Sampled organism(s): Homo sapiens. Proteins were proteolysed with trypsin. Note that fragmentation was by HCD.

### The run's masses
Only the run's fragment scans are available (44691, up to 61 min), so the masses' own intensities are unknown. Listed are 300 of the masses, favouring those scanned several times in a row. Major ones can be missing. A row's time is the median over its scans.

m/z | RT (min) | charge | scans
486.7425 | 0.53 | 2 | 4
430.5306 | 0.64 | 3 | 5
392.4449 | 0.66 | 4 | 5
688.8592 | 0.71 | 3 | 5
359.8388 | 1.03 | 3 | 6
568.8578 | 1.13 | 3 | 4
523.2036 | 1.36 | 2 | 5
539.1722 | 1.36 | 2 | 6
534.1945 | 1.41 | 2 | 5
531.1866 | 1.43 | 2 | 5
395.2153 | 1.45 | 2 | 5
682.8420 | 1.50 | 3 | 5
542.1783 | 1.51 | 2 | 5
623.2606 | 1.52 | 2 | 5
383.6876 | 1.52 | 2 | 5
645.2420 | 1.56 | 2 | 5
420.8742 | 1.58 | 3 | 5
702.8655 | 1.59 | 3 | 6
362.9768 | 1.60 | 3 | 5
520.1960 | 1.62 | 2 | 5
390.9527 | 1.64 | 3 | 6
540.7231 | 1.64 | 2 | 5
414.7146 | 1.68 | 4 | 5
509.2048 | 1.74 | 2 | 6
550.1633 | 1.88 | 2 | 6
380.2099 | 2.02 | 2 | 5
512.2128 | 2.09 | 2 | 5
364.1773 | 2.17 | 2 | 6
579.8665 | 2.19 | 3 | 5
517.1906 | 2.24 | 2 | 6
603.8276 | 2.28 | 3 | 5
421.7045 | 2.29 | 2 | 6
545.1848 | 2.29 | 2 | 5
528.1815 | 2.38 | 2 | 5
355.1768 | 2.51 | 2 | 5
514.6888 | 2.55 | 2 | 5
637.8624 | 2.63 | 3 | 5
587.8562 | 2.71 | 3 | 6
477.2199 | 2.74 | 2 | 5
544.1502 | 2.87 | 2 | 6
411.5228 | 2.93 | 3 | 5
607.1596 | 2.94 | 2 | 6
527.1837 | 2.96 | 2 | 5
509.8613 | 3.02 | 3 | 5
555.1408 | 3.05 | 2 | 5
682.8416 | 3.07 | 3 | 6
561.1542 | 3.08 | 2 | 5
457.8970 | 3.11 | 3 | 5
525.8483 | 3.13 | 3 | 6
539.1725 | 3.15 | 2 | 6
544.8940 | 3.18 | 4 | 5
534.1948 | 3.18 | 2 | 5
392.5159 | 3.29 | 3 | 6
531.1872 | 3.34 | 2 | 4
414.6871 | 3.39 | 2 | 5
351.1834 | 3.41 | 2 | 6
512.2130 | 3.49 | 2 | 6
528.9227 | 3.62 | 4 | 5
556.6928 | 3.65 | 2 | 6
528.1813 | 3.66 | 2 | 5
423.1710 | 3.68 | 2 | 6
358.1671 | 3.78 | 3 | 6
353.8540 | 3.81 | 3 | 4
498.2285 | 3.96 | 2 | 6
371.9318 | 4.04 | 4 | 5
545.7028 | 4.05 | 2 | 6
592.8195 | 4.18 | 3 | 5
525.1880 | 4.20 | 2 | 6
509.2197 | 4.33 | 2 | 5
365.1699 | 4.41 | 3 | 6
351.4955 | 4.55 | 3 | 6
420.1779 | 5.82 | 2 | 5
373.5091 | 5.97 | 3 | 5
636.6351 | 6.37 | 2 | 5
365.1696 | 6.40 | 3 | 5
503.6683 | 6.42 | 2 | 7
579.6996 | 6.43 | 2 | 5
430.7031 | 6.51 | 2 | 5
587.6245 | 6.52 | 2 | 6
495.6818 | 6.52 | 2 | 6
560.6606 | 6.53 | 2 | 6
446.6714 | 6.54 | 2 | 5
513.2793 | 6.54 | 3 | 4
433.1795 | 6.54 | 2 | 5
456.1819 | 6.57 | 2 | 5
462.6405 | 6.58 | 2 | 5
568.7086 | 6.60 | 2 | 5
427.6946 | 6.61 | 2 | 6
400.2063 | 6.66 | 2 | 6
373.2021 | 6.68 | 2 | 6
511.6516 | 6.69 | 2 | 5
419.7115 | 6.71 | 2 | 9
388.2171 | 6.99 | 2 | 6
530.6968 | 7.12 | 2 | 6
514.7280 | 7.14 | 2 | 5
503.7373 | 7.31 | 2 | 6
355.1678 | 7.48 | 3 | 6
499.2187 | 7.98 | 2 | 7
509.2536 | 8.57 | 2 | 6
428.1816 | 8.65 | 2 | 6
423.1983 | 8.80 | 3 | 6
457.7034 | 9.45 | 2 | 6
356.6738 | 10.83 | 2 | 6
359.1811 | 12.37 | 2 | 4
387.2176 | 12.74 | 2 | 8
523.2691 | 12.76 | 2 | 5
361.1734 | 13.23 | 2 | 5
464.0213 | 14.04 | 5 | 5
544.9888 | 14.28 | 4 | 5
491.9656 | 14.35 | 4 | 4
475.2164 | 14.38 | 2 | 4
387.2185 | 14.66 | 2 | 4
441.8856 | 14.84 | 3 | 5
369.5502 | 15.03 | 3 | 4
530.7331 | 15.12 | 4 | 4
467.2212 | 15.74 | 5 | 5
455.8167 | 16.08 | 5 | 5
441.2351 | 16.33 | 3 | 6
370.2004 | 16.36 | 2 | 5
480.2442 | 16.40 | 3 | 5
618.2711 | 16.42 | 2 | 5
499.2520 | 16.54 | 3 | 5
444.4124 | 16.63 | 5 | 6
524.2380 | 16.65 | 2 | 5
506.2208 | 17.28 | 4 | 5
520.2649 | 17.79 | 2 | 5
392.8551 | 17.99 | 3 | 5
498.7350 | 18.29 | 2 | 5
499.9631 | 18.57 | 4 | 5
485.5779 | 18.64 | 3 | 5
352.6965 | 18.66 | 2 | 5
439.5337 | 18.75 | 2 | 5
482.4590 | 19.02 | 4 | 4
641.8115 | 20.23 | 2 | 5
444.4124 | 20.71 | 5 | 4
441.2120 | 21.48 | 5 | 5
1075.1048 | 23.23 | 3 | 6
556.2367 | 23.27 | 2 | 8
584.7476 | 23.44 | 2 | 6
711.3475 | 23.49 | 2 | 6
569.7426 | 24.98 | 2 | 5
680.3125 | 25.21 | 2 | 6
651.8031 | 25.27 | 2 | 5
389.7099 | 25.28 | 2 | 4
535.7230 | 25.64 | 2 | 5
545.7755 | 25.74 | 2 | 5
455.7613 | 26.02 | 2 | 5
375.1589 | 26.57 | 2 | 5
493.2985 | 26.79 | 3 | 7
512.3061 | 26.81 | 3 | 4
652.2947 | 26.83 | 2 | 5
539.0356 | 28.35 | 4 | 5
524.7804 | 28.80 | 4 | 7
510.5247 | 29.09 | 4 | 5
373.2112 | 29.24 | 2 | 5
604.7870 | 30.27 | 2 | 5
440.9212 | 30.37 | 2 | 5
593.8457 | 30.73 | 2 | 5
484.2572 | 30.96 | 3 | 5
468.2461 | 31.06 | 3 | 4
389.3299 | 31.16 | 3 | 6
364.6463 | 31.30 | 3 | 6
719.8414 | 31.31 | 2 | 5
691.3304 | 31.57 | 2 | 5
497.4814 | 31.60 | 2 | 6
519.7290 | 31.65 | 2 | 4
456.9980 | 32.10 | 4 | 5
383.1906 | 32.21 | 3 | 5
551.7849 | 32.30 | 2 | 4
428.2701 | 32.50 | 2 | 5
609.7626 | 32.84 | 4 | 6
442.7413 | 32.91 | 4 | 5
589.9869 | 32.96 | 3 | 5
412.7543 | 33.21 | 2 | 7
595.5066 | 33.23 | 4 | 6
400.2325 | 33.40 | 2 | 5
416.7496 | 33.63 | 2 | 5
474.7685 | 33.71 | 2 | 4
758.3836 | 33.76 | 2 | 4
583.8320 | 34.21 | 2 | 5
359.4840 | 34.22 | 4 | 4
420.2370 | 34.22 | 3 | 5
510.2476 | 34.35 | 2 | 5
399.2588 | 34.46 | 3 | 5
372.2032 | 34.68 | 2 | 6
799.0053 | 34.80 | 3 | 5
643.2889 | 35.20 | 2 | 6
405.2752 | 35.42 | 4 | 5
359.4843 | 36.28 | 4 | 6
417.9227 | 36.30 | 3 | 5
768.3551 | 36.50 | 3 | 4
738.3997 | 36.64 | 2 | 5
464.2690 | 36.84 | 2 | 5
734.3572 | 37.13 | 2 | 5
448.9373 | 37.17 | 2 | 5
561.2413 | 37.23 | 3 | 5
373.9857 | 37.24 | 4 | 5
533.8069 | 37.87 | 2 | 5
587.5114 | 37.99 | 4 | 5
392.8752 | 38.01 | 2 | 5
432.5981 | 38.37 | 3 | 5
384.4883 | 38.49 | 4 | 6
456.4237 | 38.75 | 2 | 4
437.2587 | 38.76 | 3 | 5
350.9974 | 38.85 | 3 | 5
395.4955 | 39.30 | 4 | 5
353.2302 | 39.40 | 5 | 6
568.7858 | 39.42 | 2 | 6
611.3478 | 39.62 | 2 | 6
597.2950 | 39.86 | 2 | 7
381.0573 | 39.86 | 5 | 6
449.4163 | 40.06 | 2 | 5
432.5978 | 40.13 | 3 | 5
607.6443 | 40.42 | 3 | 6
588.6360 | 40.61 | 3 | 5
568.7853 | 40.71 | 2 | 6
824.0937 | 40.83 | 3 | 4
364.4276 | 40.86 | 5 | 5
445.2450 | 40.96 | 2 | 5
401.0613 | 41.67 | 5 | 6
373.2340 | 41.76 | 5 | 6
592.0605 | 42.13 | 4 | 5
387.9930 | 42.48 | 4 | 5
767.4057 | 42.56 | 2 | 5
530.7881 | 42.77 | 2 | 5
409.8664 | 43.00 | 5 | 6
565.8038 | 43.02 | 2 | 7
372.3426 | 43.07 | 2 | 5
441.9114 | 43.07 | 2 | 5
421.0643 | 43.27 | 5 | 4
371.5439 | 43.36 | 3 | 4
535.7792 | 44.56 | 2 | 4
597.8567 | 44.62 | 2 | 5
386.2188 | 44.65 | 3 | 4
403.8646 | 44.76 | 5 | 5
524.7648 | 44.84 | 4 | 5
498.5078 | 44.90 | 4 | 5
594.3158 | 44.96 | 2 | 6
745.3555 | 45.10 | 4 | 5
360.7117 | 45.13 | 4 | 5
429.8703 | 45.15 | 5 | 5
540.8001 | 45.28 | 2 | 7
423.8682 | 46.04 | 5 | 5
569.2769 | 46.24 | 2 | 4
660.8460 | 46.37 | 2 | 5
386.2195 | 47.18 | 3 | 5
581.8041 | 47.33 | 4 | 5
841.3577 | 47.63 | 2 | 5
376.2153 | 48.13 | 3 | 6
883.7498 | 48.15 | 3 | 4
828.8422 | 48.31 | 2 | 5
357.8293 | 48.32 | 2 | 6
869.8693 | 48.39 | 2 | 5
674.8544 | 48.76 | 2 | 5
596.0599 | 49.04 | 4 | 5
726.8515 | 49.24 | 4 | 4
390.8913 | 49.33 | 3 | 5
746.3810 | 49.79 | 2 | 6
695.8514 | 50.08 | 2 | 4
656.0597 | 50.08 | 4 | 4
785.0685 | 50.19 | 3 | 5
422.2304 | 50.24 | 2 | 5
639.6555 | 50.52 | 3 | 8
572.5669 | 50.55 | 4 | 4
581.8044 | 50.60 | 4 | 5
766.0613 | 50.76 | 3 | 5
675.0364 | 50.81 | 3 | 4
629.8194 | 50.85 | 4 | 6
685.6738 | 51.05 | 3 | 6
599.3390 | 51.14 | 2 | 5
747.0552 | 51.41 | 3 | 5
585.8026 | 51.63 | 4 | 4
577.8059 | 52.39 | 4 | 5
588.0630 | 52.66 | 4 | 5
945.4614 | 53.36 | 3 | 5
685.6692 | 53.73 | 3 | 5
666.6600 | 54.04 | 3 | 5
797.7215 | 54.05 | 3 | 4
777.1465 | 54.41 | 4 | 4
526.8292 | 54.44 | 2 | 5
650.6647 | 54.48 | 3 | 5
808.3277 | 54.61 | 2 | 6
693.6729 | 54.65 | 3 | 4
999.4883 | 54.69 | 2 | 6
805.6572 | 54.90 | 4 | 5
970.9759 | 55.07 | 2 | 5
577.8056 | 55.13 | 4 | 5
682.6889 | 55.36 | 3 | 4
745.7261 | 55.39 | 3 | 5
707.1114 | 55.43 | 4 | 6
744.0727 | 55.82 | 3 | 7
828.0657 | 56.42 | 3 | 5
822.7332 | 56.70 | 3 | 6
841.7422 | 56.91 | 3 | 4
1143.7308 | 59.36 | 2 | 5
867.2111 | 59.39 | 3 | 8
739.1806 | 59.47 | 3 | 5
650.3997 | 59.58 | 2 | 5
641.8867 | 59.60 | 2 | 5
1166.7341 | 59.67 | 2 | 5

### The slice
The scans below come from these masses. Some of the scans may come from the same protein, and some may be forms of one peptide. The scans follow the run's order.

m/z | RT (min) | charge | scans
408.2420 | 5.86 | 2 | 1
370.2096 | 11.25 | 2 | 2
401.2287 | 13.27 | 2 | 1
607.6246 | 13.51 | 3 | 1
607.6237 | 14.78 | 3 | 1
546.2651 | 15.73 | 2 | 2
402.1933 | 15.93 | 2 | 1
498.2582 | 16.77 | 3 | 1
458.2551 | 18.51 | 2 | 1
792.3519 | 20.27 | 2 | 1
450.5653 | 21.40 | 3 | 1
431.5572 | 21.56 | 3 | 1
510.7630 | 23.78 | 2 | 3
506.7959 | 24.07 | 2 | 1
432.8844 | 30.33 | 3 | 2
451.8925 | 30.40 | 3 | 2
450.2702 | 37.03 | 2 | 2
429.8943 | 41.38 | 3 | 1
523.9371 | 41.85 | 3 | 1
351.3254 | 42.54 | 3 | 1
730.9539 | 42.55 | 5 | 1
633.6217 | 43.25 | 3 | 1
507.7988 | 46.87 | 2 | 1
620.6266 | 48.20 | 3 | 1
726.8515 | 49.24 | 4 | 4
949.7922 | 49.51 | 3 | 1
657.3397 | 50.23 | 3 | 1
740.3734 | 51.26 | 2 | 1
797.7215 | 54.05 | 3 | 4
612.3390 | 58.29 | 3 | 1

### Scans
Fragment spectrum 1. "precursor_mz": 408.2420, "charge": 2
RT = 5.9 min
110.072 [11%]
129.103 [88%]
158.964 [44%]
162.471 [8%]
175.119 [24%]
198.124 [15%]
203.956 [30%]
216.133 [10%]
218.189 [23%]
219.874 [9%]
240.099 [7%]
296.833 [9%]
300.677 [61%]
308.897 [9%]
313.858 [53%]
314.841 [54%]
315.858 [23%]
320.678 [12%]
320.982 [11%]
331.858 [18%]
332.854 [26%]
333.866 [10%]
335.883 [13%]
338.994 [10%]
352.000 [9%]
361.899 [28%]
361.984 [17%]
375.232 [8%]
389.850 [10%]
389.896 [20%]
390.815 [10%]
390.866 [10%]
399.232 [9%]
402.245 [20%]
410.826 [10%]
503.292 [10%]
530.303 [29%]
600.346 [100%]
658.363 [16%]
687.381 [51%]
Ions assigned:
- 175.119: y1 +R
- 375.232: y3 +VT
- 503.292: y4 +Q
- 600.346: y5 +P
- 300.677: y5++
- 687.381: y6 +S
- 216.133: b2 +KS
- 198.124: b2-H2O
- 399.232: parent-H2O++
Candidate peptides:
- KSPQVTR | very strong
From: Serine/threonine-protein kinase VRK3 (VRK3, Q8IV63)

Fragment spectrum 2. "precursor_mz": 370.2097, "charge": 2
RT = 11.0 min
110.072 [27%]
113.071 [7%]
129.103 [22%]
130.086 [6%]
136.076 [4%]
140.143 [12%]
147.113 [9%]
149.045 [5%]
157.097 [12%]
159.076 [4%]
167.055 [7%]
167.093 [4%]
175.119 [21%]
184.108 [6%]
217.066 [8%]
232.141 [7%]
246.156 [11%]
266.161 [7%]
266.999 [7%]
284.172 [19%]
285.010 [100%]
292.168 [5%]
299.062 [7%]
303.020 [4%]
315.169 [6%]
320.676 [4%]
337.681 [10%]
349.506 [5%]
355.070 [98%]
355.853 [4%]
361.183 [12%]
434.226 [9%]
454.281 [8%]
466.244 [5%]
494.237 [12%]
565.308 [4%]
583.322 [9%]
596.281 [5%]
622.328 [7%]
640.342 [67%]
Ions assigned:
- 147.113: y1 +K
- 284.172: y2 +H
- 454.281: y4 +AV
- 583.322: y5 +E
- 292.168: y5++
- 640.342: y6 +G
- 320.676: y6++
- 157.097: b2 +VG
- 130.086: y1-NH3
- 266.161: y2-H2O
- 565.308: y5-H2O
- 622.328: y6-H2O
- 129.103: a2
- 110.072: H immonium
Candidate peptides:
- VGEAVHK | very strong
From: Serpin A12 (SERPINA12, Q8IW75)

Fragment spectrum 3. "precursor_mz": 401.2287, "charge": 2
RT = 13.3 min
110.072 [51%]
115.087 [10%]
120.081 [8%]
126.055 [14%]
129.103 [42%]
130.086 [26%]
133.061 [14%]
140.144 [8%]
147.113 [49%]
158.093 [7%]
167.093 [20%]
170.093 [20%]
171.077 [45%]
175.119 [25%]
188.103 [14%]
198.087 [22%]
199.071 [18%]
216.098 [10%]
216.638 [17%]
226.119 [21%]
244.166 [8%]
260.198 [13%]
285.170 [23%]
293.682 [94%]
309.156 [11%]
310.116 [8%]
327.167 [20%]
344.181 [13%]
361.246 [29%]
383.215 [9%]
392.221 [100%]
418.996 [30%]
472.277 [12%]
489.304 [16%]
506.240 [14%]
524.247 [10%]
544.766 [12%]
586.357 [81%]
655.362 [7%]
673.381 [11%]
Ions assigned:
- 147.113: y1 +K
- 260.198: y2 +L
- 361.246: y3 +T
- 489.304: y4 +Q
- 586.357: y5 +P
- 293.682: y5++
- 216.098: b2 +QS
- 129.103: y1-H2O
- 130.086: y1-NH3
- 472.277: y4-NH3
- 285.170: y5-NH3++
- 198.087: b2-H2O
- 199.071: b2-NH3
- 524.247: b5-H2O
- 188.103: a2
- 392.221: parent-H2O++
- 226.119: int(PQ)
- 309.156: int(PQT-H2O)
- 327.167: int(PQT)
Candidate peptides:
- QSPQTLK | very strong
From: Serine/threonine-protein kinase VRK3 (VRK3, Q8IV63)

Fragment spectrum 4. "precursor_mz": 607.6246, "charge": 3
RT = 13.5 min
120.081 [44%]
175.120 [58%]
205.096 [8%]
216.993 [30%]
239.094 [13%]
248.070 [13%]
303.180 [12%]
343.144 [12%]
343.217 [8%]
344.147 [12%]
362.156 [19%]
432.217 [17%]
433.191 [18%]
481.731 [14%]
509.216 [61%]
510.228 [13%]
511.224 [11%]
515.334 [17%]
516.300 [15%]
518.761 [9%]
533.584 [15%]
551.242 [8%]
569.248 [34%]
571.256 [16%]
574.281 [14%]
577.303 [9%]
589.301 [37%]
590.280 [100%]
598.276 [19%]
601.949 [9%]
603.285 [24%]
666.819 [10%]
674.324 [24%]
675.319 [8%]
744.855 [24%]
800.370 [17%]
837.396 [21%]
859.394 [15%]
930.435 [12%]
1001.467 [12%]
Ions assigned:
- 175.120: y1 +R
- 303.180: y3 +AG
- 432.217: y4 +E
- 603.285: y6 +GN
- 674.324: y7 +A
- 859.394: y9 +GQ
- 930.435: y10 +A
- 1001.467: y11 +A
- 598.276: y12++ +H(cam)
- 666.819: y13++ +H
- 744.855: y15++ +GV
- 837.396: y17++ +GQ
- 205.096: b2 +FG
- 481.731: b9++
- 574.281: b11++ +GQ
- 800.370: y16-NH3++
- 601.949: parent-NH3+++
- 120.081: F immonium
Candidate peptides:
- FGQGVHH(cam)AAGQAGNEAGR | moderate
- FGQGVH(cam)HAAGQAGNEAGR | very weak
Too few site-determining ions to place the modification firmly.
From: Suprabasin (SBSN, Q6UWP8), if the peptide is right

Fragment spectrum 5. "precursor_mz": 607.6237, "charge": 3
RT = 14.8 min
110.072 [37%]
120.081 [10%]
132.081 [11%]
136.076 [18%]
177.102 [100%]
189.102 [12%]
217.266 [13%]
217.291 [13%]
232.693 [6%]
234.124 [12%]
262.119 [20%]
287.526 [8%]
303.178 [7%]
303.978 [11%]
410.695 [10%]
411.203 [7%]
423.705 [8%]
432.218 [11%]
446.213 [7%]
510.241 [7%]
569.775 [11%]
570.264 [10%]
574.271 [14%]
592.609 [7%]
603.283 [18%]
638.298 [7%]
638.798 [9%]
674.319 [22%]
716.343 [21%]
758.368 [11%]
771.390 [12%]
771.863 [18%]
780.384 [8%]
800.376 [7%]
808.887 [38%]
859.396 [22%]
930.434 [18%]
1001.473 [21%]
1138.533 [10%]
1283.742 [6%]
Ions assigned:
- 303.178: y3 +AGR
- 432.218: y4 +E
- 603.283: y6 +GN
- 674.319: y7 +A
- 859.396: y9 +GQ
- 930.434: y10 +A
- 1001.473: y11 +A
- 1138.533: y12 +H
- 569.775: y12++
- 716.343: y15++ +GVH
- 780.384: y16++ +Q
- 808.887: y17++ +G
- 262.119: b2 +(cam)-FG
- 410.695: b7++
- 446.213: b8++ +A
- 510.241: b10++ +AG
- 574.271: b11++ +Q
- 638.298: b13++ +AG
- 771.863: y16-NH3++
- 800.376: y17-NH3++
- 177.102: a1
- 234.124: a2
- 110.072: H immonium
- 120.081: F immonium
- 638.798: b13++ isotope
Candidate peptides:
- (cam)-FGQGVHHAAGQAGNEAGR | moderate
From: Suprabasin (SBSN, Q6UWP8), if the peptide is right

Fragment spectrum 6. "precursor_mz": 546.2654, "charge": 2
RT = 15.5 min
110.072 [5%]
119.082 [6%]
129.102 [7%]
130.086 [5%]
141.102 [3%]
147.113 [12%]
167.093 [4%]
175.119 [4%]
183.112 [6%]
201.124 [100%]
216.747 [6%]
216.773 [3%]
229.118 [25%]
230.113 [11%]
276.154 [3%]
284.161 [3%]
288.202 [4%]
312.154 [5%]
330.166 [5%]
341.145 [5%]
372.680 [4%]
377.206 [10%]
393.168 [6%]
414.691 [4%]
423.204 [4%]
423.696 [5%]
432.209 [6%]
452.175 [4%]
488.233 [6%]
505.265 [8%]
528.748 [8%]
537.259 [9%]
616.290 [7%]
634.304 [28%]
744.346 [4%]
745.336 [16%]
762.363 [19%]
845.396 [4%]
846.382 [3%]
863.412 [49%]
Ions assigned:
- 147.113: y1 +K
- 276.154: y2 +E
- 377.206: y3 +T
- 505.265: y4 +Q
- 634.304: y5 +E
- 762.363: y6 +Q
- 863.412: y7 +T
- 432.209: y7++
- 229.118: b2 +DL
- 330.166: b3 +T
- 129.102: y1-H2O
- 130.086: y1-NH3
- 488.233: y4-NH3
- 616.290: y5-H2O
- 744.346: y6-H2O
- 745.336: y6-NH3
- 372.680: y6-H2O++
- 845.396: y7-H2O
- 846.382: y7-NH3
- 423.204: y7-H2O++
- 423.696: y7-NH3++
- 312.154: b3-H2O
- 201.124: a2
- 537.259: parent-H2O++
- 230.113: int(TQ)
Candidate peptides:
- DLTQEQTEK | very strong
From: FAS-associated factor 2 (FAF2, Q96CS3)

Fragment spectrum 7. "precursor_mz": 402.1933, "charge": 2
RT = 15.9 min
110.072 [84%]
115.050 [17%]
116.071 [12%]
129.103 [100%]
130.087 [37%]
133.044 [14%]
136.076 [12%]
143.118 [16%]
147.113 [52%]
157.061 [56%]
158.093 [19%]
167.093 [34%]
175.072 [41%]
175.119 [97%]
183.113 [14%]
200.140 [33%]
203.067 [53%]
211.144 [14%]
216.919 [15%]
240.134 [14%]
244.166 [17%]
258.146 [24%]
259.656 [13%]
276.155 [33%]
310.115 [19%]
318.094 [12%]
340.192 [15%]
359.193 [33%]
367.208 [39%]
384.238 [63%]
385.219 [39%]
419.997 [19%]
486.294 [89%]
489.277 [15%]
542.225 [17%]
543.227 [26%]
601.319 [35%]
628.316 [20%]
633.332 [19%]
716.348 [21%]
Ions assigned:
- 147.113: y1 +K
- 276.155: y2 +E
- 486.294: y4 +PI
- 601.319: y5 +D
- 716.348: y6 +D
- 203.067: b2 +SD
- 318.094: b3 +D
- 129.103: y1-H2O
- 130.087: y1-NH3
- 258.146: y2-H2O
- 175.072: a2
Candidate peptides:
- SDDPIEK | very strong
From: Suprabasin (SBSN, Q6UWP8)

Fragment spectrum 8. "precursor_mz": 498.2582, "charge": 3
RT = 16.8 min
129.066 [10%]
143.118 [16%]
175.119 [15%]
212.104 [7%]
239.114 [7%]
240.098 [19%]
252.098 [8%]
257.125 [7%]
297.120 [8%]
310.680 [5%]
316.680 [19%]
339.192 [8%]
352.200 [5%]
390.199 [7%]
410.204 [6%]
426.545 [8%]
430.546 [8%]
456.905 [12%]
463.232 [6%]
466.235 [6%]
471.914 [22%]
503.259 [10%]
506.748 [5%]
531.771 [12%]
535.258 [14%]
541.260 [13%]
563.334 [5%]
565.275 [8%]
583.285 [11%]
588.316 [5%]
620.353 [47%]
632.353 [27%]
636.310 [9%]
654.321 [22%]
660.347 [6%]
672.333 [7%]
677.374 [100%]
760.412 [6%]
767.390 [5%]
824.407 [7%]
Ions assigned: nothing assigned
Candidate peptides: unknown

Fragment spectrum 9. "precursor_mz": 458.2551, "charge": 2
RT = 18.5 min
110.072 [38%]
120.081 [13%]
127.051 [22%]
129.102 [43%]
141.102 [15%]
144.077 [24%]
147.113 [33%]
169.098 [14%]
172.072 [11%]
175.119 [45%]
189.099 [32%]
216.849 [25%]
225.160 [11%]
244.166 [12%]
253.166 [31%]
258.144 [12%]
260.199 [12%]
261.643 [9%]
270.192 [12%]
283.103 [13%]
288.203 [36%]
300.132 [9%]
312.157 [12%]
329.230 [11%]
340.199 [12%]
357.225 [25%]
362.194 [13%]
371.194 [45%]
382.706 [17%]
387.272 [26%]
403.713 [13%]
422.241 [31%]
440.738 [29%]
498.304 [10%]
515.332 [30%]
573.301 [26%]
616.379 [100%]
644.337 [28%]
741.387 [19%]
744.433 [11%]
Ions assigned:
- 175.119: y1 +R
- 288.203: y2 +L
- 387.272: y3 +V
- 515.332: y4 +Q
- 616.379: y5 +T
- 744.433: y6 +Q
- 172.072: b1 +(cam)-N
- 300.132: b2 +Q
- 741.387: b6
- 270.192: y2-H2O
- 498.304: y4-NH3
- 283.103: b2-NH3
- 144.077: a1
Candidate peptides:
- (cam)-NQTQVLR | strong
From: FAS-associated factor 2 (FAF2, Q96CS3)

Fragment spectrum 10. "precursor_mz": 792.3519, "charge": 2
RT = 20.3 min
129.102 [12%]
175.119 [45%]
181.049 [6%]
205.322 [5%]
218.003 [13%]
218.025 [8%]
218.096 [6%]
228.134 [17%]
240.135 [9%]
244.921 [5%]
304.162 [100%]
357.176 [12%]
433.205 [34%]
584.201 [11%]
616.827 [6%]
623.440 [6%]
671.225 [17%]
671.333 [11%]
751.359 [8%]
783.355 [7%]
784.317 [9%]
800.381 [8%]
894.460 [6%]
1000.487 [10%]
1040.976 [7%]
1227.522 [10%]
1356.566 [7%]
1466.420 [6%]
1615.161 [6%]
Ions assigned:
- 175.119: y1 +R
- 304.162: y2 +E
- 433.205: y3 +E
- 584.201: y4 +C(triox)
- 671.225: y5 +S
- 784.317: y6 +L
- 1227.522: y10
- 1356.566: y11 +E
- 228.134: b3 +GAV
- 357.176: b4 +E
- 671.333: b7 +KGE
- 800.381: b8 +E
- 1000.487: b10 +LS
- 783.355: parent-H2O++
Candidate peptides:
- GAVEKGEELSC(triox)EER | strong
From: 14-3-3 protein sigma (SFN, P31947)

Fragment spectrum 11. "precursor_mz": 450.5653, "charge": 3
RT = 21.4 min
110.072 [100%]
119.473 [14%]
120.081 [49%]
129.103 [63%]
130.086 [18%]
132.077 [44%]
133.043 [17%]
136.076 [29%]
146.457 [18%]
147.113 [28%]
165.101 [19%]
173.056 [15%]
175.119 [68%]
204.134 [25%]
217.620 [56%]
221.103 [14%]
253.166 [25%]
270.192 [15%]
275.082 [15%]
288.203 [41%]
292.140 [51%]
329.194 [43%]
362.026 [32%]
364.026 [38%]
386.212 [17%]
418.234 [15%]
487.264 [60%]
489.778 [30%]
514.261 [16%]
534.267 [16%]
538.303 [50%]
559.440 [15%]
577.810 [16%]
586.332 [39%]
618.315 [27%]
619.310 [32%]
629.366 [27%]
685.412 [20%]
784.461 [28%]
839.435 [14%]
Ions assigned:
- 175.119: y1 +R
- 329.194: y3 +PG
- 165.101: y3++
- 487.264: y5 +GT
- 586.332: y6 +V
- 784.461: y8 +VV
- 489.778: y9++ +H(cam)
- 538.303: y10++ +P
- 618.315: y11++ +C(cam)
- 275.082: b2 +NC(cam)
- 110.072: H immonium
- 133.043: C(cam) immonium
Candidate peptides:
- NC(cam)PH(cam)VVVGTPGR | strong
From: ATP-dependent RNA helicase DDX39A (DDX39A, O00148)

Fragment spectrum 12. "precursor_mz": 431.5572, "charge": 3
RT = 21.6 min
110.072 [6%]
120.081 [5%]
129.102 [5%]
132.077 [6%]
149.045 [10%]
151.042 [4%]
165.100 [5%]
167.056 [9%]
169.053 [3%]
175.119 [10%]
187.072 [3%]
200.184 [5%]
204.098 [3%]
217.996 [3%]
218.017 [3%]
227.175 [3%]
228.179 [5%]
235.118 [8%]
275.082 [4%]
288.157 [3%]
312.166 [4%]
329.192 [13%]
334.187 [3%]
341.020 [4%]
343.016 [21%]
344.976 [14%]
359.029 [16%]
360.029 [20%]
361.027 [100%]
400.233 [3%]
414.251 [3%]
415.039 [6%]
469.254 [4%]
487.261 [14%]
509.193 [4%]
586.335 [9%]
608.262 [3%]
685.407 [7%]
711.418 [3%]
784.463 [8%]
Relative to scan 11, the neutral mass is about 57.02 Da lighter. The peaks in common include scan 11's b2, y1, y3, y3++, y5, y6 and y8.
Ions assigned:
- 175.119: y1 +R
- 329.192: y3 +PG
- 165.100: y3++
- 487.261: y5 +GT
- 586.335: y6 +V
- 685.407: y7 +V
- 784.463: y8 +V
- 275.082: b2 +NC(cam)
- 509.193: b4 +PH
- 608.262: b5 +V
- 312.166: y3-NH3
- 469.254: y5-H2O
- 334.187: int(PHV)
- 110.072: H immonium
Candidate peptides:
- NC(cam)PHVVVGTPGR | very strong
From: ATP-dependent RNA helicase DDX39A (DDX39A, O00148)

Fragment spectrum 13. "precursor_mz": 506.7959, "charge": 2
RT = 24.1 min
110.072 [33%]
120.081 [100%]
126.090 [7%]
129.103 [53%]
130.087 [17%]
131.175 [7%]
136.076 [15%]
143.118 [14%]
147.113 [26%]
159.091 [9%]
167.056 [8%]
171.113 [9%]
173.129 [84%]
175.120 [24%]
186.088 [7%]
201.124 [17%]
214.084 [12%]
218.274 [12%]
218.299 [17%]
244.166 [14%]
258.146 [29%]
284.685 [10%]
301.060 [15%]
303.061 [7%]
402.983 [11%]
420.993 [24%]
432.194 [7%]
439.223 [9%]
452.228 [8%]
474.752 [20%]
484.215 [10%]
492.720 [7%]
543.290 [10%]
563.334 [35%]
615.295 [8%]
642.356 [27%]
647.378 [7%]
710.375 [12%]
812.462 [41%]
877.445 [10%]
Ions assigned:
- 147.113: y1 +K
- 244.166: y2 +P
- 543.290: y5 +GNQ
- 642.356: y6 +V
- 812.462: y8 +GI
- 201.124: b2 +TV
- 258.146: b3 +G
- 129.103: y1-H2O
- 130.087: y1-NH3
- 173.129: a2
Candidate peptides:
- TVGIVGNQPK | strong
From: Propionyl-CoA carboxylase beta chain, mitochondrial (PCCB, P05166)

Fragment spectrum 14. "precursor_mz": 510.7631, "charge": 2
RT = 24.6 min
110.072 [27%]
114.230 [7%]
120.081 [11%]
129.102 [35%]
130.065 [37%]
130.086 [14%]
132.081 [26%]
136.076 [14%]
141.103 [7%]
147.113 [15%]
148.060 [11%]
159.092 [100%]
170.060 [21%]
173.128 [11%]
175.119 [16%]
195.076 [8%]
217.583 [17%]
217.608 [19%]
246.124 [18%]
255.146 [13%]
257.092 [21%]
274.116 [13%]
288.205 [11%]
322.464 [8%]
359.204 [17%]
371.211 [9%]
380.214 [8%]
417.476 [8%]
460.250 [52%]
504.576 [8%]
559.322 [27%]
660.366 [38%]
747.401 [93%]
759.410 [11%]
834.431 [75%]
Ions assigned:
- 175.119: y1 +R
- 359.204: y3 +SP
- 460.250: y4 +T
- 559.322: y5 +V
- 660.366: y6 +T
- 747.401: y7 +S
- 834.431: y8 +S
- 274.116: b2 +WS
- 255.146: y2-NH3
- 246.124: a2
- 159.092: W immonium
Candidate peptides:
- WSSTVTSPR | very strong
From: Serine/threonine-protein kinase VRK3 (VRK3, Q8IV63)

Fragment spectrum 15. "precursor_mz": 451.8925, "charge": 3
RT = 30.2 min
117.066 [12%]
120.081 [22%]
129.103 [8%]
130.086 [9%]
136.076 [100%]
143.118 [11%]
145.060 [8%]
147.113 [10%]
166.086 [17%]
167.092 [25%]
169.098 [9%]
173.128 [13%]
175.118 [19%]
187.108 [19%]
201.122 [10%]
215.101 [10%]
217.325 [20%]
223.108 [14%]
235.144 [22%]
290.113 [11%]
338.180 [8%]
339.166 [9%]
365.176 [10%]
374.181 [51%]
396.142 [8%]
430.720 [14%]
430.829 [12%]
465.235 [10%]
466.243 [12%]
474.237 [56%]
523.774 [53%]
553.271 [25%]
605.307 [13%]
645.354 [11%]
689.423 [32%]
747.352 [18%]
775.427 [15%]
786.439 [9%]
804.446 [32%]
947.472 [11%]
Ions assigned:
- 175.118: y1 +R
- 466.243: y4 +SGF
- 553.271: y5 +S
- 747.352: y6 +H(cam)
- 374.181: y6++
- 430.720: y7++ +I
- 947.472: y8 +S
- 474.237: y8++
- 523.774: y9++ +V
- 605.307: y10++ +Y
- 145.060: b2 +GS
- 365.176: y6-H2O++
- 465.235: y8-H2O++
- 290.113: b3-H2O
- 117.066: a2
- 169.098: int(VS-H2O)
- 173.128: int(SI-CO)
- 187.108: int(VS)
- 201.122: int(SI)
- 120.081: F immonium
- 136.076: Y immonium
Candidate peptides:
- GSYVSIH(cam)SSGFR | strong
From: ATP-dependent RNA helicase DDX39A (DDX39A, O00148) (or a close relative)

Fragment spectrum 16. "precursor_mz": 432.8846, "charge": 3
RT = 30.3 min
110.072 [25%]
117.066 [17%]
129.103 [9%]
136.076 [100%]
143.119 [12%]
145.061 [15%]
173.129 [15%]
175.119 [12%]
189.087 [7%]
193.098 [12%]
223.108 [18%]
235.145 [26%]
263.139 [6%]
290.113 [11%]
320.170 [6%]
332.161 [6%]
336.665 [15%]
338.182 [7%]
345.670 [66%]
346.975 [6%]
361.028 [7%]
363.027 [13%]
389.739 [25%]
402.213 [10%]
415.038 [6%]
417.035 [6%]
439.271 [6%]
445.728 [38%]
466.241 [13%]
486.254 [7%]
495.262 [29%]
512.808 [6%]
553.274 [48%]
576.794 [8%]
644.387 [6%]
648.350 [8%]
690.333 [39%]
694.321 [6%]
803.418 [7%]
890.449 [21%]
Against scan 15, the neutral mass is about 57.02 Da lighter. Recurring here: scan 15's b2, y1, y4 and y5. Moved by the same mass, divided by the ion's charge: that scan's y6 to 690.333, y6++ to 345.670, y7++ to 402.213, y8 to 890.449, y8++ to 445.728.
Ions assigned:
- 175.119: y1 +R
- 466.241: y4 +SGF
- 553.274: y5 +S
- 690.333: y6 +H
- 345.670: y6++
- 803.418: y7 +I
- 402.213: y7++
- 890.449: y8 +S
- 445.728: y8++
- 495.262: y9++ +V
- 576.794: y10++ +Y
- 145.061: b2 +GS
- 336.665: y6-H2O++
- 486.254: y9-H2O++
- 290.113: b3-H2O
- 117.066: a2
- 235.145: int(YV-CO)
- 263.139: int(YV)
- 320.170: int(SIH-H2O)
- 338.182: int(SIH)
- 110.072: H immonium
- 136.076: Y immonium
Candidate peptides:
- GSYVSIHSSGFR | very strong
From: ATP-dependent RNA helicase DDX39A (DDX39A, O00148) (or a close relative)

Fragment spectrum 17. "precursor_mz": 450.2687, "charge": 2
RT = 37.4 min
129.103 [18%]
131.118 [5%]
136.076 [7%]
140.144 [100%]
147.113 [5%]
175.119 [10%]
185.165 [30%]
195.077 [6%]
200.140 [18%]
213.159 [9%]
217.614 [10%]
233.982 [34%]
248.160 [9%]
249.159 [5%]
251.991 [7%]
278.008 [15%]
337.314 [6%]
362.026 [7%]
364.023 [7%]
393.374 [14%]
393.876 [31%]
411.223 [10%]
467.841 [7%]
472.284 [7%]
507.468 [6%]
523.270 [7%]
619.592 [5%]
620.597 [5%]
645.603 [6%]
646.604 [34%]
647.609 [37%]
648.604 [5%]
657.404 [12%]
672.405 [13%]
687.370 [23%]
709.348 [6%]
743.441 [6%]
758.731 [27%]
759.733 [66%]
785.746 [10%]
Ions assigned:
- 147.113: y1 +K
- 248.160: y2 +T
- 411.223: y3 +Y
- 687.370: y5 +YL
- 213.159: b2 +IV
- 129.103: y1-H2O
- 185.165: a2
- 136.076: Y immonium
Candidate peptides:
- IVYLYTK | moderate
From: Large ribosomal subunit protein eL34 (RPL34, P49207), if the peptide is right

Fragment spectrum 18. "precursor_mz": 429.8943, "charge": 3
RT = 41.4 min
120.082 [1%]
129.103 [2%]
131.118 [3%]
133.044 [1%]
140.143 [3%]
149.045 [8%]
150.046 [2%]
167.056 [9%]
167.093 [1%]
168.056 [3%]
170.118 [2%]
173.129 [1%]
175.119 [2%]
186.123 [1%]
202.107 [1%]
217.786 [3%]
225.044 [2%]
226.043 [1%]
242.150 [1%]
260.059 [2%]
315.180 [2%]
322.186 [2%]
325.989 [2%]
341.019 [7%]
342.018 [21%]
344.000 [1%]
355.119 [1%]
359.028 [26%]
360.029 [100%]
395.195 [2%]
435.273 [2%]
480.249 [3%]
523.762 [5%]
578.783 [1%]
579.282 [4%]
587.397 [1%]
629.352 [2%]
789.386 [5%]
Ions assigned:
- 175.119: y1 +R
- 322.186: y2 +F
- 435.273: y3 +L
- 629.352: y4 +H(cam)
- 315.180: y4++
- 789.386: y5 +C(cam)
- 395.195: y5++
- 480.249: y7++ +GI
- 523.762: y8++ +S
- 242.150: b2 +LQ
- 578.783: y9-H2O++
- 579.282: y9-NH3++
- 120.082: F immonium
- 133.044: C(cam) immonium
Candidate peptides:
- LQSGIC(cam)H(cam)LFR | weak
From: Aspartate--tRNA ligase, cytoplasmic (DARS1, P14868), if the peptide is right

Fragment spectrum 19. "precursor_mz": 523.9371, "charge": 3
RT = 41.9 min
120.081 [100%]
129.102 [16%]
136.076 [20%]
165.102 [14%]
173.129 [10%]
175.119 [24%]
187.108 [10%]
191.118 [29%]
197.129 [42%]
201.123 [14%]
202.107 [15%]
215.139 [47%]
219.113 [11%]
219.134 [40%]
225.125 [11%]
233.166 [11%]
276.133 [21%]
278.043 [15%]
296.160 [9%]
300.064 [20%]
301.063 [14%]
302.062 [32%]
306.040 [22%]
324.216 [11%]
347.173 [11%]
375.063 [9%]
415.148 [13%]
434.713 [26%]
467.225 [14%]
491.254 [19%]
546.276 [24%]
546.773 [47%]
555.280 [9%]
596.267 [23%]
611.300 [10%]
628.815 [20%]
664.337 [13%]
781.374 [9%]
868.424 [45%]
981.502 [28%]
Ions assigned:
- 175.119: y1 +R
- 467.225: y3 +YE
- 596.267: y4 +E
- 868.424: y6 +SK(cam)
- 434.713: y6++
- 981.502: y7 +I
- 491.254: y7++
- 555.280: y8++ +Q
- 628.815: y9++ +F
- 664.337: y10++ +A
- 546.276: y8-H2O++
- 546.773: y8-NH3++
- 225.125: b2-H2O
- 296.160: b3-H2O
- 215.139: a2
- 173.129: int(IS-CO)
- 191.118: int(AF-CO)
- 201.123: int(IS)
- 219.113: int(AF)
- 276.133: int(FQ)
- 347.173: int(AFQ)
- 120.081: F immonium
- 136.076: Y immonium
Candidate peptides:
- ELAFQISK(cam)EYER | moderate
From: ATP-dependent RNA helicase DDX39A (DDX39A, O00148) (or a close relative), if the peptide is right

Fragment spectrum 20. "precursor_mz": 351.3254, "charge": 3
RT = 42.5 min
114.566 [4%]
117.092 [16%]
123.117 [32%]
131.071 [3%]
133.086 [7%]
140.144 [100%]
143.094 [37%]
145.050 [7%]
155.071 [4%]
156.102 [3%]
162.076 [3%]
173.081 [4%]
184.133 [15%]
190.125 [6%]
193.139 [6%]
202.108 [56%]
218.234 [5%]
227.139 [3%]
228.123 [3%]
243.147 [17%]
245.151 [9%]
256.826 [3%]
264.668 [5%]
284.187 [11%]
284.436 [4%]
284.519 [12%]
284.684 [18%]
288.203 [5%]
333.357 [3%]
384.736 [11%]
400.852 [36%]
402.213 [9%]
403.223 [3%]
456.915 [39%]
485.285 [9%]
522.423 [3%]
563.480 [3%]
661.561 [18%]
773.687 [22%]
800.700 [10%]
Ions assigned: nothing assigned
Candidate peptides: unidentified

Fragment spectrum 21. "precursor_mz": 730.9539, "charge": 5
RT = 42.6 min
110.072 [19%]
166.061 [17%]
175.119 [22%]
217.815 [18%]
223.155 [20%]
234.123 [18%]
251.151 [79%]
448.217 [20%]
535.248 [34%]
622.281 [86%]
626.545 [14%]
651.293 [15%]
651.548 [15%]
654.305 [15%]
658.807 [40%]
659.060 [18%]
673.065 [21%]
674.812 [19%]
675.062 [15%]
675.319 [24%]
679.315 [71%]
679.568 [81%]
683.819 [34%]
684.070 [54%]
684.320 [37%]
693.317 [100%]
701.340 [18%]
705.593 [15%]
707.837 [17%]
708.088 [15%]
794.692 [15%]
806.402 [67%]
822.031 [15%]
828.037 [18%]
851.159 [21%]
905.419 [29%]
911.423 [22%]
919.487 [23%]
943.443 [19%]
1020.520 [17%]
Ions assigned:
- 175.119: y1 +R
- 448.217: y4 +GTD
- 535.248: y5 +S
- 622.281: y6 +S
- 693.317: y7 +A
- 806.402: y8 +L
- 919.487: y9 +I
- 251.151: b2 +LH
- 911.423: b22+++
- 223.155: a2
- 110.072: H immonium
Candidate peptides:
- LHTFESHKDEIFQVHW(diox)SPHNETILASSGTDR | very weak
From: Histone-binding protein RBBP7 (RBBP7, Q16576), if the peptide is right

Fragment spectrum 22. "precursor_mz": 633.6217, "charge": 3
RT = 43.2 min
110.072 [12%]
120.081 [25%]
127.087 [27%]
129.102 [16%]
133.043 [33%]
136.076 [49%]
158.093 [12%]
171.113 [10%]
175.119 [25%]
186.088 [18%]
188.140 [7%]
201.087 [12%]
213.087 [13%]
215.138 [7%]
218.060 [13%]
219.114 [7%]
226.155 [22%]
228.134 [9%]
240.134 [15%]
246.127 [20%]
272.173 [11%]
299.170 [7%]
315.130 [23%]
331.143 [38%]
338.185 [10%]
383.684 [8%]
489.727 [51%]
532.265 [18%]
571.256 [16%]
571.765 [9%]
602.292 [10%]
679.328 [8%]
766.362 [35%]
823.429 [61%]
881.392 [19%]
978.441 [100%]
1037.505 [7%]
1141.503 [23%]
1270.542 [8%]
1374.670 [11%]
Ions assigned:
- 175.119: y1 +R
- 338.185: y2 +Y
- 532.265: y4 +GH
- 679.328: y5 +F
- 766.362: y6 +S
- 383.684: y6++
- 881.392: y7 +D
- 978.441: y8 +P
- 489.727: y8++
- 1141.503: y9 +Y
- 571.256: y9++
- 1270.542: y10 +E
- 171.113: b2 +LG
- 331.143: b3 +C(cam)
- 158.093: y1-NH3
- 186.088: int(NA)
- 201.087: int(AE)
- 213.087: int(PD)
- 218.060: int(GC(cam))
- 228.134: int(IN)
- 299.170: int(INA)
- 315.130: int(NAE)
- 110.072: H immonium
- 120.081: F immonium
- 133.043: C(cam) immonium
- 136.076: Y immonium
Candidate peptides:
- LGC(cam)INAEYPDSFGHYR | very strong
From: Alpha-1,6-mannosyl-glycoprotein 2-beta-N-acetylglucosaminyltransferase (MGAT2, Q10469)

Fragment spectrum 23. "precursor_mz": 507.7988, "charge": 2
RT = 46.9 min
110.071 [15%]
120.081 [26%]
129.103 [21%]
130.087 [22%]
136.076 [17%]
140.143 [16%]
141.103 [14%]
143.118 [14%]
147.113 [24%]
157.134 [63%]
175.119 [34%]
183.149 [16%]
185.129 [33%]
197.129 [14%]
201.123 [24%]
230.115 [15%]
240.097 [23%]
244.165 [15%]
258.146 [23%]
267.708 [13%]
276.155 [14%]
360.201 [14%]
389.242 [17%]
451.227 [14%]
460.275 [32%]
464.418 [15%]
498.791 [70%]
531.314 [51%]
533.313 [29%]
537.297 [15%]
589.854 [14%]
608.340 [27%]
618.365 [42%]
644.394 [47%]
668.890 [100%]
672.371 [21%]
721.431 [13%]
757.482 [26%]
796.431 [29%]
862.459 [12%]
Ions assigned:
- 147.113: y1 +K
- 276.155: y2 +E
- 389.242: y3 +L
- 460.275: y4 +A
- 531.314: y5 +A
- 644.394: y6 +L
- 757.482: y7 +I
- 129.103: y1-H2O
- 130.087: y1-NH3
- 258.146: y2-H2O
- 240.097: b2-H2O
- 537.297: b5-H2O
- 608.340: b6-H2O
- 721.431: b7-H2O
- 230.115: a2
- 498.791: parent-H2O++
- 157.134: int(LA-CO)
- 185.129: int(LA)
Candidate peptides:
- QEILAALEK | very strong
From: Prosaposin (PSAP, P07602)

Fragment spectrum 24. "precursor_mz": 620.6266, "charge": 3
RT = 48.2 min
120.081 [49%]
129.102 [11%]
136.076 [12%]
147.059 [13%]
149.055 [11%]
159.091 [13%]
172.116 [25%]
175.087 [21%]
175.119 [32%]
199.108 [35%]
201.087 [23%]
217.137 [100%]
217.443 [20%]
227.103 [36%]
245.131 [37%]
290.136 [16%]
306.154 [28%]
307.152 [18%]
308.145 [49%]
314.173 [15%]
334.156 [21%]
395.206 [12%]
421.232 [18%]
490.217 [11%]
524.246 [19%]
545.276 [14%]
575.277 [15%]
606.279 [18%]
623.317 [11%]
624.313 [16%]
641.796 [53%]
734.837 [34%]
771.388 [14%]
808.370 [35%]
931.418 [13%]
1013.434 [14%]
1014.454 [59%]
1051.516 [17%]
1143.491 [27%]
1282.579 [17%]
Ions assigned:
- 175.119: y1 +R
- 395.206: y3 +GY
- 524.246: y4 +E
- 1051.516: y9
- 606.279: y10++ +C(cam)
- 1282.579: y11 +A
- 641.796: y11++
- 734.837: y12++ +W
- 808.370: y13++ +F
- 245.131: b2 +ML
- 217.137: a2
- 199.108: int(PE-CO)
- 227.103: int(PE)
- 334.156: int(FW)
- 120.081: F immonium
- 136.076: Y immonium
- 159.091: W immonium
Candidate peptides:
- MLFWAC(cam)STNKPEGYR | very strong
From: FAS-associated factor 2 (FAF2, Q96CS3)

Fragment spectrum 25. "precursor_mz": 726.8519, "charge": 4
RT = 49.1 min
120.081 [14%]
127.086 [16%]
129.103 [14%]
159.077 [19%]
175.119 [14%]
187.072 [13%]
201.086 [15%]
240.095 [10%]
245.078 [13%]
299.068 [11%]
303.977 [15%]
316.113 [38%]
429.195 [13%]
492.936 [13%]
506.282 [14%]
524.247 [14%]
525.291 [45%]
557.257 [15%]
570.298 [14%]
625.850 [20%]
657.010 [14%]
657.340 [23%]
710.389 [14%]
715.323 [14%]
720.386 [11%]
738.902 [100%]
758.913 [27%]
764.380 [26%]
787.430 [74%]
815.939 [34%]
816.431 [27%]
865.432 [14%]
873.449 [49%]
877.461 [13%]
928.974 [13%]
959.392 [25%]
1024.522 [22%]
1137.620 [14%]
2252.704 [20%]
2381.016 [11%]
Ions assigned:
- 570.298: y6
- 764.380: y7 +H(cam)
- 877.461: y8 +I
- 1024.522: y9 +F
- 1137.620: y10 +L
- 625.850: y11++ +L
- 738.902: y13++ +PE
- 492.936: y13+++
- 787.430: y14++ +P
- 525.291: y14+++
- 815.939: y15++ +G
- 873.449: y16++ +D
- 429.195: b4
- 557.257: b5 +Q
- 715.323: b7 +SA
- 959.392: b9 +ED
- 129.103: y1-H2O
- 928.974: y17-H2O++
- 159.077: int(SA)
- 187.072: int(GE)
- 201.086: int(AE)
- 245.078: int(ED)
- 316.113: int(GEE)
- 120.081: F immonium
Candidate peptides:
- IGEEQSAEDAEDGPPELLFIH(cam)GGHTAK | moderate
- IGEEQSAEDAEDGPPELLFIHGGH(cam)TAK | very weak
Too few site-determining ions to place the modification firmly.
From: Histone-binding protein RBBP7 (RBBP7, Q16576), if the peptide is right

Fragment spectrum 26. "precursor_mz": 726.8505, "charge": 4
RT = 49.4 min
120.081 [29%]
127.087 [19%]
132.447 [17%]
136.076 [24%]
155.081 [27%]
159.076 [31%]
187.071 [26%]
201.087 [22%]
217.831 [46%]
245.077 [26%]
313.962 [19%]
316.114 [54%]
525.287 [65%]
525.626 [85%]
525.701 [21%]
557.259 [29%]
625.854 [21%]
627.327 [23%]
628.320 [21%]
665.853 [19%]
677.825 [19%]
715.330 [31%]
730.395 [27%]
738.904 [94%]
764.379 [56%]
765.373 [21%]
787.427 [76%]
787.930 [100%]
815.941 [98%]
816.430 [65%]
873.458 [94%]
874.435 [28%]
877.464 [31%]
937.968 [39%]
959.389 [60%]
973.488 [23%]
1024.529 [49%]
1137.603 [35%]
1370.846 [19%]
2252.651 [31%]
Ions assigned:
- 627.327: y6
- 764.379: y7 +H
- 877.464: y8 +I
- 1024.529: y9 +F
- 1137.603: y10 +L
- 625.854: y11++ +L
- 738.904: y13++ +PE
- 787.427: y14++ +P
- 525.287: y14+++
- 815.941: y15++ +G
- 873.458: y16++ +D
- 937.968: y17++ +E
- 973.488: y18++ +A
- 557.259: b5
- 715.330: b7 +SA
- 959.389: b9 +ED
- 730.395: y13-NH3++
- 127.087: int(GP-CO)
- 155.081: int(GP)
- 159.076: int(SA)
- 187.071: int(GE)
- 201.087: int(AE)
- 245.077: int(ED)
- 316.114: int(GEE)
- 120.081: F immonium
- 525.626: y14+++ isotope
- 787.930: y14++ isotope
Candidate peptides:
- IGEEQSAEDAEDGPPELLFIHGGH(cam)TAK | weak
- IGEEQSAEDAEDGPPELLFIHGGHTAK(cam) | very weak
Too few site-determining ions to place the modification firmly.
From: Histone-binding protein RBBP7 (RBBP7, Q16576), if the peptide is right

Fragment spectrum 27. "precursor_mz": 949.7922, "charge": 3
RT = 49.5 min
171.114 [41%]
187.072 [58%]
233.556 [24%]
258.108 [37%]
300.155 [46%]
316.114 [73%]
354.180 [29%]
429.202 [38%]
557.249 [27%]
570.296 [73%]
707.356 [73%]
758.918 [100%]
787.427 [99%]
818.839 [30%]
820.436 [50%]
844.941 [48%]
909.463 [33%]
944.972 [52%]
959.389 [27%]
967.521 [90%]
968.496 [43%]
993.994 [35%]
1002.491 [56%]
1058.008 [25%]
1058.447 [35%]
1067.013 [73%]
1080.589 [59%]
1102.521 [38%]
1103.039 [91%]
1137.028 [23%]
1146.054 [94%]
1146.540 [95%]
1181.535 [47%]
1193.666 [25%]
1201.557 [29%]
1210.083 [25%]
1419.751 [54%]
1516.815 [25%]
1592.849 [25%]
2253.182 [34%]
Ions assigned:
- 570.296: y6
- 707.356: y7 +H
- 354.180: y7++
- 820.436: y8 +I
- 967.521: y9 +F
- 1080.589: y10 +L
- 1193.666: y11 +L
- 1419.751: y13 +PE
- 1516.815: y14 +P
- 758.918: y14++
- 787.427: y15++ +G
- 844.941: y16++ +D
- 909.463: y17++ +E
- 944.972: y18++ +A
- 1002.491: y19++ +D
- 1067.013: y20++ +E
- 1102.521: y21++ +A
- 1146.054: y22++ +S
- 1210.083: y23++ +Q
- 171.114: b2 +IG
- 300.155: b3 +E
- 429.202: b4 +E
- 557.249: b5 +Q
- 959.389: b9
- 993.994: y19-NH3++
- 1058.008: y20-H2O++
- 1137.028: y22-H2O++
- 1201.557: y23-NH3++
- 187.072: int(GE)
- 258.108: int(EQ)
- 316.114: int(GEE)
Candidate peptides:
- IGEEQSAEDAEDGPPELLFIHGGHTAK | very strong
From: Histone-binding protein RBBP7 (RBBP7, Q16576)

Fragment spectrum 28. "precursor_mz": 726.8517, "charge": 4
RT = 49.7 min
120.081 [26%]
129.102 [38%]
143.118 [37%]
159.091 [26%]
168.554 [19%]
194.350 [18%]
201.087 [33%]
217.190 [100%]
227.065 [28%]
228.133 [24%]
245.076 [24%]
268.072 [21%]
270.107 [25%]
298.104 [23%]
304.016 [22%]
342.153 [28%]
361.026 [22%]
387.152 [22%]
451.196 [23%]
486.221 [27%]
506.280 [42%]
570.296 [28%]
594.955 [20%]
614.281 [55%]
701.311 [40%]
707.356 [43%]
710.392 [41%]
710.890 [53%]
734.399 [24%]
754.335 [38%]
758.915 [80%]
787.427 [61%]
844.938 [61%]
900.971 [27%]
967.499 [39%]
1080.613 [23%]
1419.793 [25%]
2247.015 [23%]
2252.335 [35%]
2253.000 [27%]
Ions assigned:
- 570.296: y6
- 707.356: y7 +H
- 967.499: y9 +FI
- 1080.613: y10 +L
- 1419.793: y13 +PEL
- 710.392: y13++
- 758.915: y14++ +P
- 506.280: y14+++
- 787.427: y15++ +G
- 844.938: y16++ +D
- 228.133: b2 +(cam)-IG
- 486.221: b4 +EE
- 614.281: b5 +Q
- 701.311: b6 +S
- 129.102: y1-H2O
- 754.335: b7-H2O
- 143.118: a1
- 201.087: int(AE)
- 227.065: int(ED-H2O)
- 245.076: int(ED)
- 270.107: int(DGP)
- 387.152: int(EEQ)
- 120.081: F immonium
- 710.890: y13++ isotope
Candidate peptides:
- (cam)-IGEEQSAEDAEDGPPELLFIHGGHTAK | weak
From: Histone-binding protein RBBP7 (RBBP7, Q16576), if the peptide is right

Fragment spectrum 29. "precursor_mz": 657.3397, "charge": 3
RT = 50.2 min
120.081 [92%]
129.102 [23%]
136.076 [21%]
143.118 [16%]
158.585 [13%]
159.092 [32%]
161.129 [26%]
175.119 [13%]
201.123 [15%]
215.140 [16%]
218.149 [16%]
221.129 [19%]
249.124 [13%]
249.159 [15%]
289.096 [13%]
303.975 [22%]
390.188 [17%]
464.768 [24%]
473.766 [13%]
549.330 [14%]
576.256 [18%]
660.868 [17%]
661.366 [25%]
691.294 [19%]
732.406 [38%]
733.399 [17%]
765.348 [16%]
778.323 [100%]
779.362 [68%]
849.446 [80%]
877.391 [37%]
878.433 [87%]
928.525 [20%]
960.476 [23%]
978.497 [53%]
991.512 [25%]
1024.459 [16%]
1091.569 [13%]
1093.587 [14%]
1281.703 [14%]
Ions assigned:
- 218.149: y2 +AK
- 576.256: y5 +END
- 691.294: y6 +D
- 778.323: y7 +S
- 877.391: y8 +V
- 1024.459: y9 +F
- 661.366: b6
- 732.406: b7 +A
- 473.766: b9++ +IT
- 1093.587: b10 +F
- 129.102: y1-H2O
- 201.123: y2-NH3
- 928.525: b9-H2O
- 464.768: b9-H2O++
- 120.081: F immonium
Candidate peptides:
- FGTK(cam)GLAITFVSDENDAK | very weak
- (cam)-FGTKGLAITFVSDENDAK | very weak
Too few site-determining ions to place the modification firmly.
From: ATP-dependent RNA helicase DDX39A (DDX39A, O00148) (or a close relative), if the peptide is right

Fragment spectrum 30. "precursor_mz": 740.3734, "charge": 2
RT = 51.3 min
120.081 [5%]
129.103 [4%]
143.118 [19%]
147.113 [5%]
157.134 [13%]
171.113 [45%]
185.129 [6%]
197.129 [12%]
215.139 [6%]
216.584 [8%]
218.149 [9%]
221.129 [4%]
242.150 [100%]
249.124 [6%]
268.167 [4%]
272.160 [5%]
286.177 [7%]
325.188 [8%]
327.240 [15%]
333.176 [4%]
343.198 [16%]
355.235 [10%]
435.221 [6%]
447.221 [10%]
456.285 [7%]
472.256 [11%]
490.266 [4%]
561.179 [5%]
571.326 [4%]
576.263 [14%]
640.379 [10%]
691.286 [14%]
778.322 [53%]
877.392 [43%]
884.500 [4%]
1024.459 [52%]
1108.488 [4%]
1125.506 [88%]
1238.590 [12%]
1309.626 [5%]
Ions assigned:
- 147.113: y1 +K
- 218.149: y2 +A
- 333.176: y3 +D
- 447.221: y4 +N
- 576.263: y5 +E
- 691.286: y6 +D
- 778.322: y7 +S
- 877.392: y8 +V
- 1024.459: y9 +F
- 1125.506: y10 +T
- 1238.590: y11 +I
- 1309.626: y12 +A
- 171.113: b2 +GL
- 242.150: b3 +A
- 355.235: b4 +I
- 456.285: b5 +T
- 129.103: y1-H2O
- 1108.488: y10-NH3
- 143.118: a2
- 327.240: a4
- 157.134: int(LA-CO)
- 185.129: int(LA)
- 197.129: int(IT-H2O)
- 215.139: int(IT)
- 221.129: int(TF-CO)
- 249.124: int(TF)
- 268.167: int(AIT-H2O)
- 286.177: int(AIT)
- 435.221: int(TFVS)
- 120.081: F immonium
Candidate peptides:
- GLAITFVSDENDAK | very strong
From: ATP-dependent RNA helicase DDX39A (DDX39A, O00148) (or a close relative)

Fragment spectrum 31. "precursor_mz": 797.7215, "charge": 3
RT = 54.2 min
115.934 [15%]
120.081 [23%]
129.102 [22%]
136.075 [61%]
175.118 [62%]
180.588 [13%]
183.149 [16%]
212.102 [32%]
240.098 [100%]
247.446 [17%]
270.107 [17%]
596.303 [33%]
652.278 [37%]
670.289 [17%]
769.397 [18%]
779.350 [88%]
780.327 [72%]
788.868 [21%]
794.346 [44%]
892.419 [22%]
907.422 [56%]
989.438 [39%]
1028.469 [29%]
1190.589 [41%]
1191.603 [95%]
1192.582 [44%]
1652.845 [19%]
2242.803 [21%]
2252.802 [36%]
Ions assigned: nothing assigned
Candidate peptides: no reliable match

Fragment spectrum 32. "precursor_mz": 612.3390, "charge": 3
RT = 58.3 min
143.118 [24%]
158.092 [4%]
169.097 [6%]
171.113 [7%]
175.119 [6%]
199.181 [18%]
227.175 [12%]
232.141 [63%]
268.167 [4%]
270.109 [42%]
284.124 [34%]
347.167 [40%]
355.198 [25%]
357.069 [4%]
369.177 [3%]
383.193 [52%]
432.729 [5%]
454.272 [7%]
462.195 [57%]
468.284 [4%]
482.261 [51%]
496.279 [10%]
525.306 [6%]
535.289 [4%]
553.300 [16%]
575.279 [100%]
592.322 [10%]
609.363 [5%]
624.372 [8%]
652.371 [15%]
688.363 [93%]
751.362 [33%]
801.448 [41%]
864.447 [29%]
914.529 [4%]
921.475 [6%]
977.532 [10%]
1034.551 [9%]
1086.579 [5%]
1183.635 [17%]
Ions assigned:
- 175.119: y1 +R
- 232.141: y2 +G
- 171.113: b1 +(ac)-K
- 268.167: b2 +P
- 496.279: b4 +LD
- 553.300: b5 +G
- 158.092: y1-NH3
- 535.289: b5-H2O
- 143.118: a1
- 468.284: a4
- 525.306: a5
Candidate peptides:
- (ac)-KPLDGEYFTLQIRGR | very weak
From: Cellular tumor antigen p53 (TP53, P04637), if the peptide is right

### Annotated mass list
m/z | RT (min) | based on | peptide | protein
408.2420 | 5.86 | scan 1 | KSPQVTR | VRK3
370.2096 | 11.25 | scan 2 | VGEAVHK | SERPINA12
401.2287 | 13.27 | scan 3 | QSPQTLK | VRK3
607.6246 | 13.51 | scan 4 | FGQGVHH(cam)AAGQAGNEAGR (uncertain) | SBSN, if the peptide is right
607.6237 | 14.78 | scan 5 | (cam)-FGQGVHHAAGQAGNEAGR (uncertain) | SBSN, if the peptide is right
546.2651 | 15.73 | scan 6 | DLTQEQTEK | FAF2
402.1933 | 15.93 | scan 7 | SDDPIEK | SBSN
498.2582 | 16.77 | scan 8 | unlabelled | -
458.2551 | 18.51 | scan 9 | (cam)-NQTQVLR | FAF2
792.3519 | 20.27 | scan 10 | GAVEKGEELSC(triox)EER | SFN
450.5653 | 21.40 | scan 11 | NC(cam)PH(cam)VVVGTPGR | DDX39A
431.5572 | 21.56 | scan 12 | NC(cam)PHVVVGTPGR | DDX39A
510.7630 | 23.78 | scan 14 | WSSTVTSPR | VRK3
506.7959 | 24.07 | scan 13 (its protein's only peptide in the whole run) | TVGIVGNQPK | PCCB (rests on one peptide)
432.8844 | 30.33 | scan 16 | GSYVSIHSSGFR | DDX39A (or a close relative)
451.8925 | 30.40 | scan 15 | GSYVSIH(cam)SSGFR | DDX39A (or a close relative)
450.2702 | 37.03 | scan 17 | IVYLYTK (uncertain) | RPL34, if the peptide is right
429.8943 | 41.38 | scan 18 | LQSGIC(cam)H(cam)LFR (only a guess) | DARS1, if the peptide is right
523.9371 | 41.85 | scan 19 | ELAFQISK(cam)EYER (uncertain) | DDX39A (or a close relative), if the peptide is right
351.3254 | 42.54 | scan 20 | unlabelled | -
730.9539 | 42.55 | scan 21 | LHTFESHKDEIFQVHW(diox)SPHNETILASSGTDR (only a guess) | RBBP7, if the peptide is right
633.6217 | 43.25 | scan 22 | LGC(cam)INAEYPDSFGHYR | MGAT2
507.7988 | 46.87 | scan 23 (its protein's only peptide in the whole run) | QEILAALEK | PSAP (rests on one peptide)
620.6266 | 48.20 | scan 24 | MLFWAC(cam)STNKPEGYR | FAF2
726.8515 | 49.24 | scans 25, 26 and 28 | IGEEQSAEDAEDGPPELLFIH(cam)GGHTAK (uncertain) | RBBP7, if the peptide is right
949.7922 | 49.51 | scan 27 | IGEEQSAEDAEDGPPELLFIHGGHTAK | RBBP7
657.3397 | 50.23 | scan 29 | FGTK(cam)GLAITFVSDENDAK (only a guess) | DDX39A (or a close relative), if the peptide is right
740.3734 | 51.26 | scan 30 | GLAITFVSDENDAK | DDX39A (or a close relative)
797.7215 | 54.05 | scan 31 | unlabelled | -
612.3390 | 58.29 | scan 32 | (ac)-KPLDGEYFTLQIRGR (only a guess) | TP53, if the peptide is right

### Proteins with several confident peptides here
- Scans 1, 3 and 14: 3 peptides of Serine/threonine-protein kinase VRK3 (VRK3, Q8IV63). These scans cover residues 65-73, 114-120 and 135-141 of its 474 residues.
- Scans 6, 9 and 24: 3 peptides of FAS-associated factor 2 (FAF2, Q96CS3). These scans cover residues 8-16, 206-220 and 284-290 of its 445 residues.
- Scans 11, 12, 15, 16 and 30: 3 peptides of ATP-dependent RNA helicase DDX39A (DDX39A, O00148). These scans cover residues 36-47, 163-174 and 384-397 of its 427 residues. 2 of the peptides could also come from a close relative. Scans 19 and 29 may belong here too.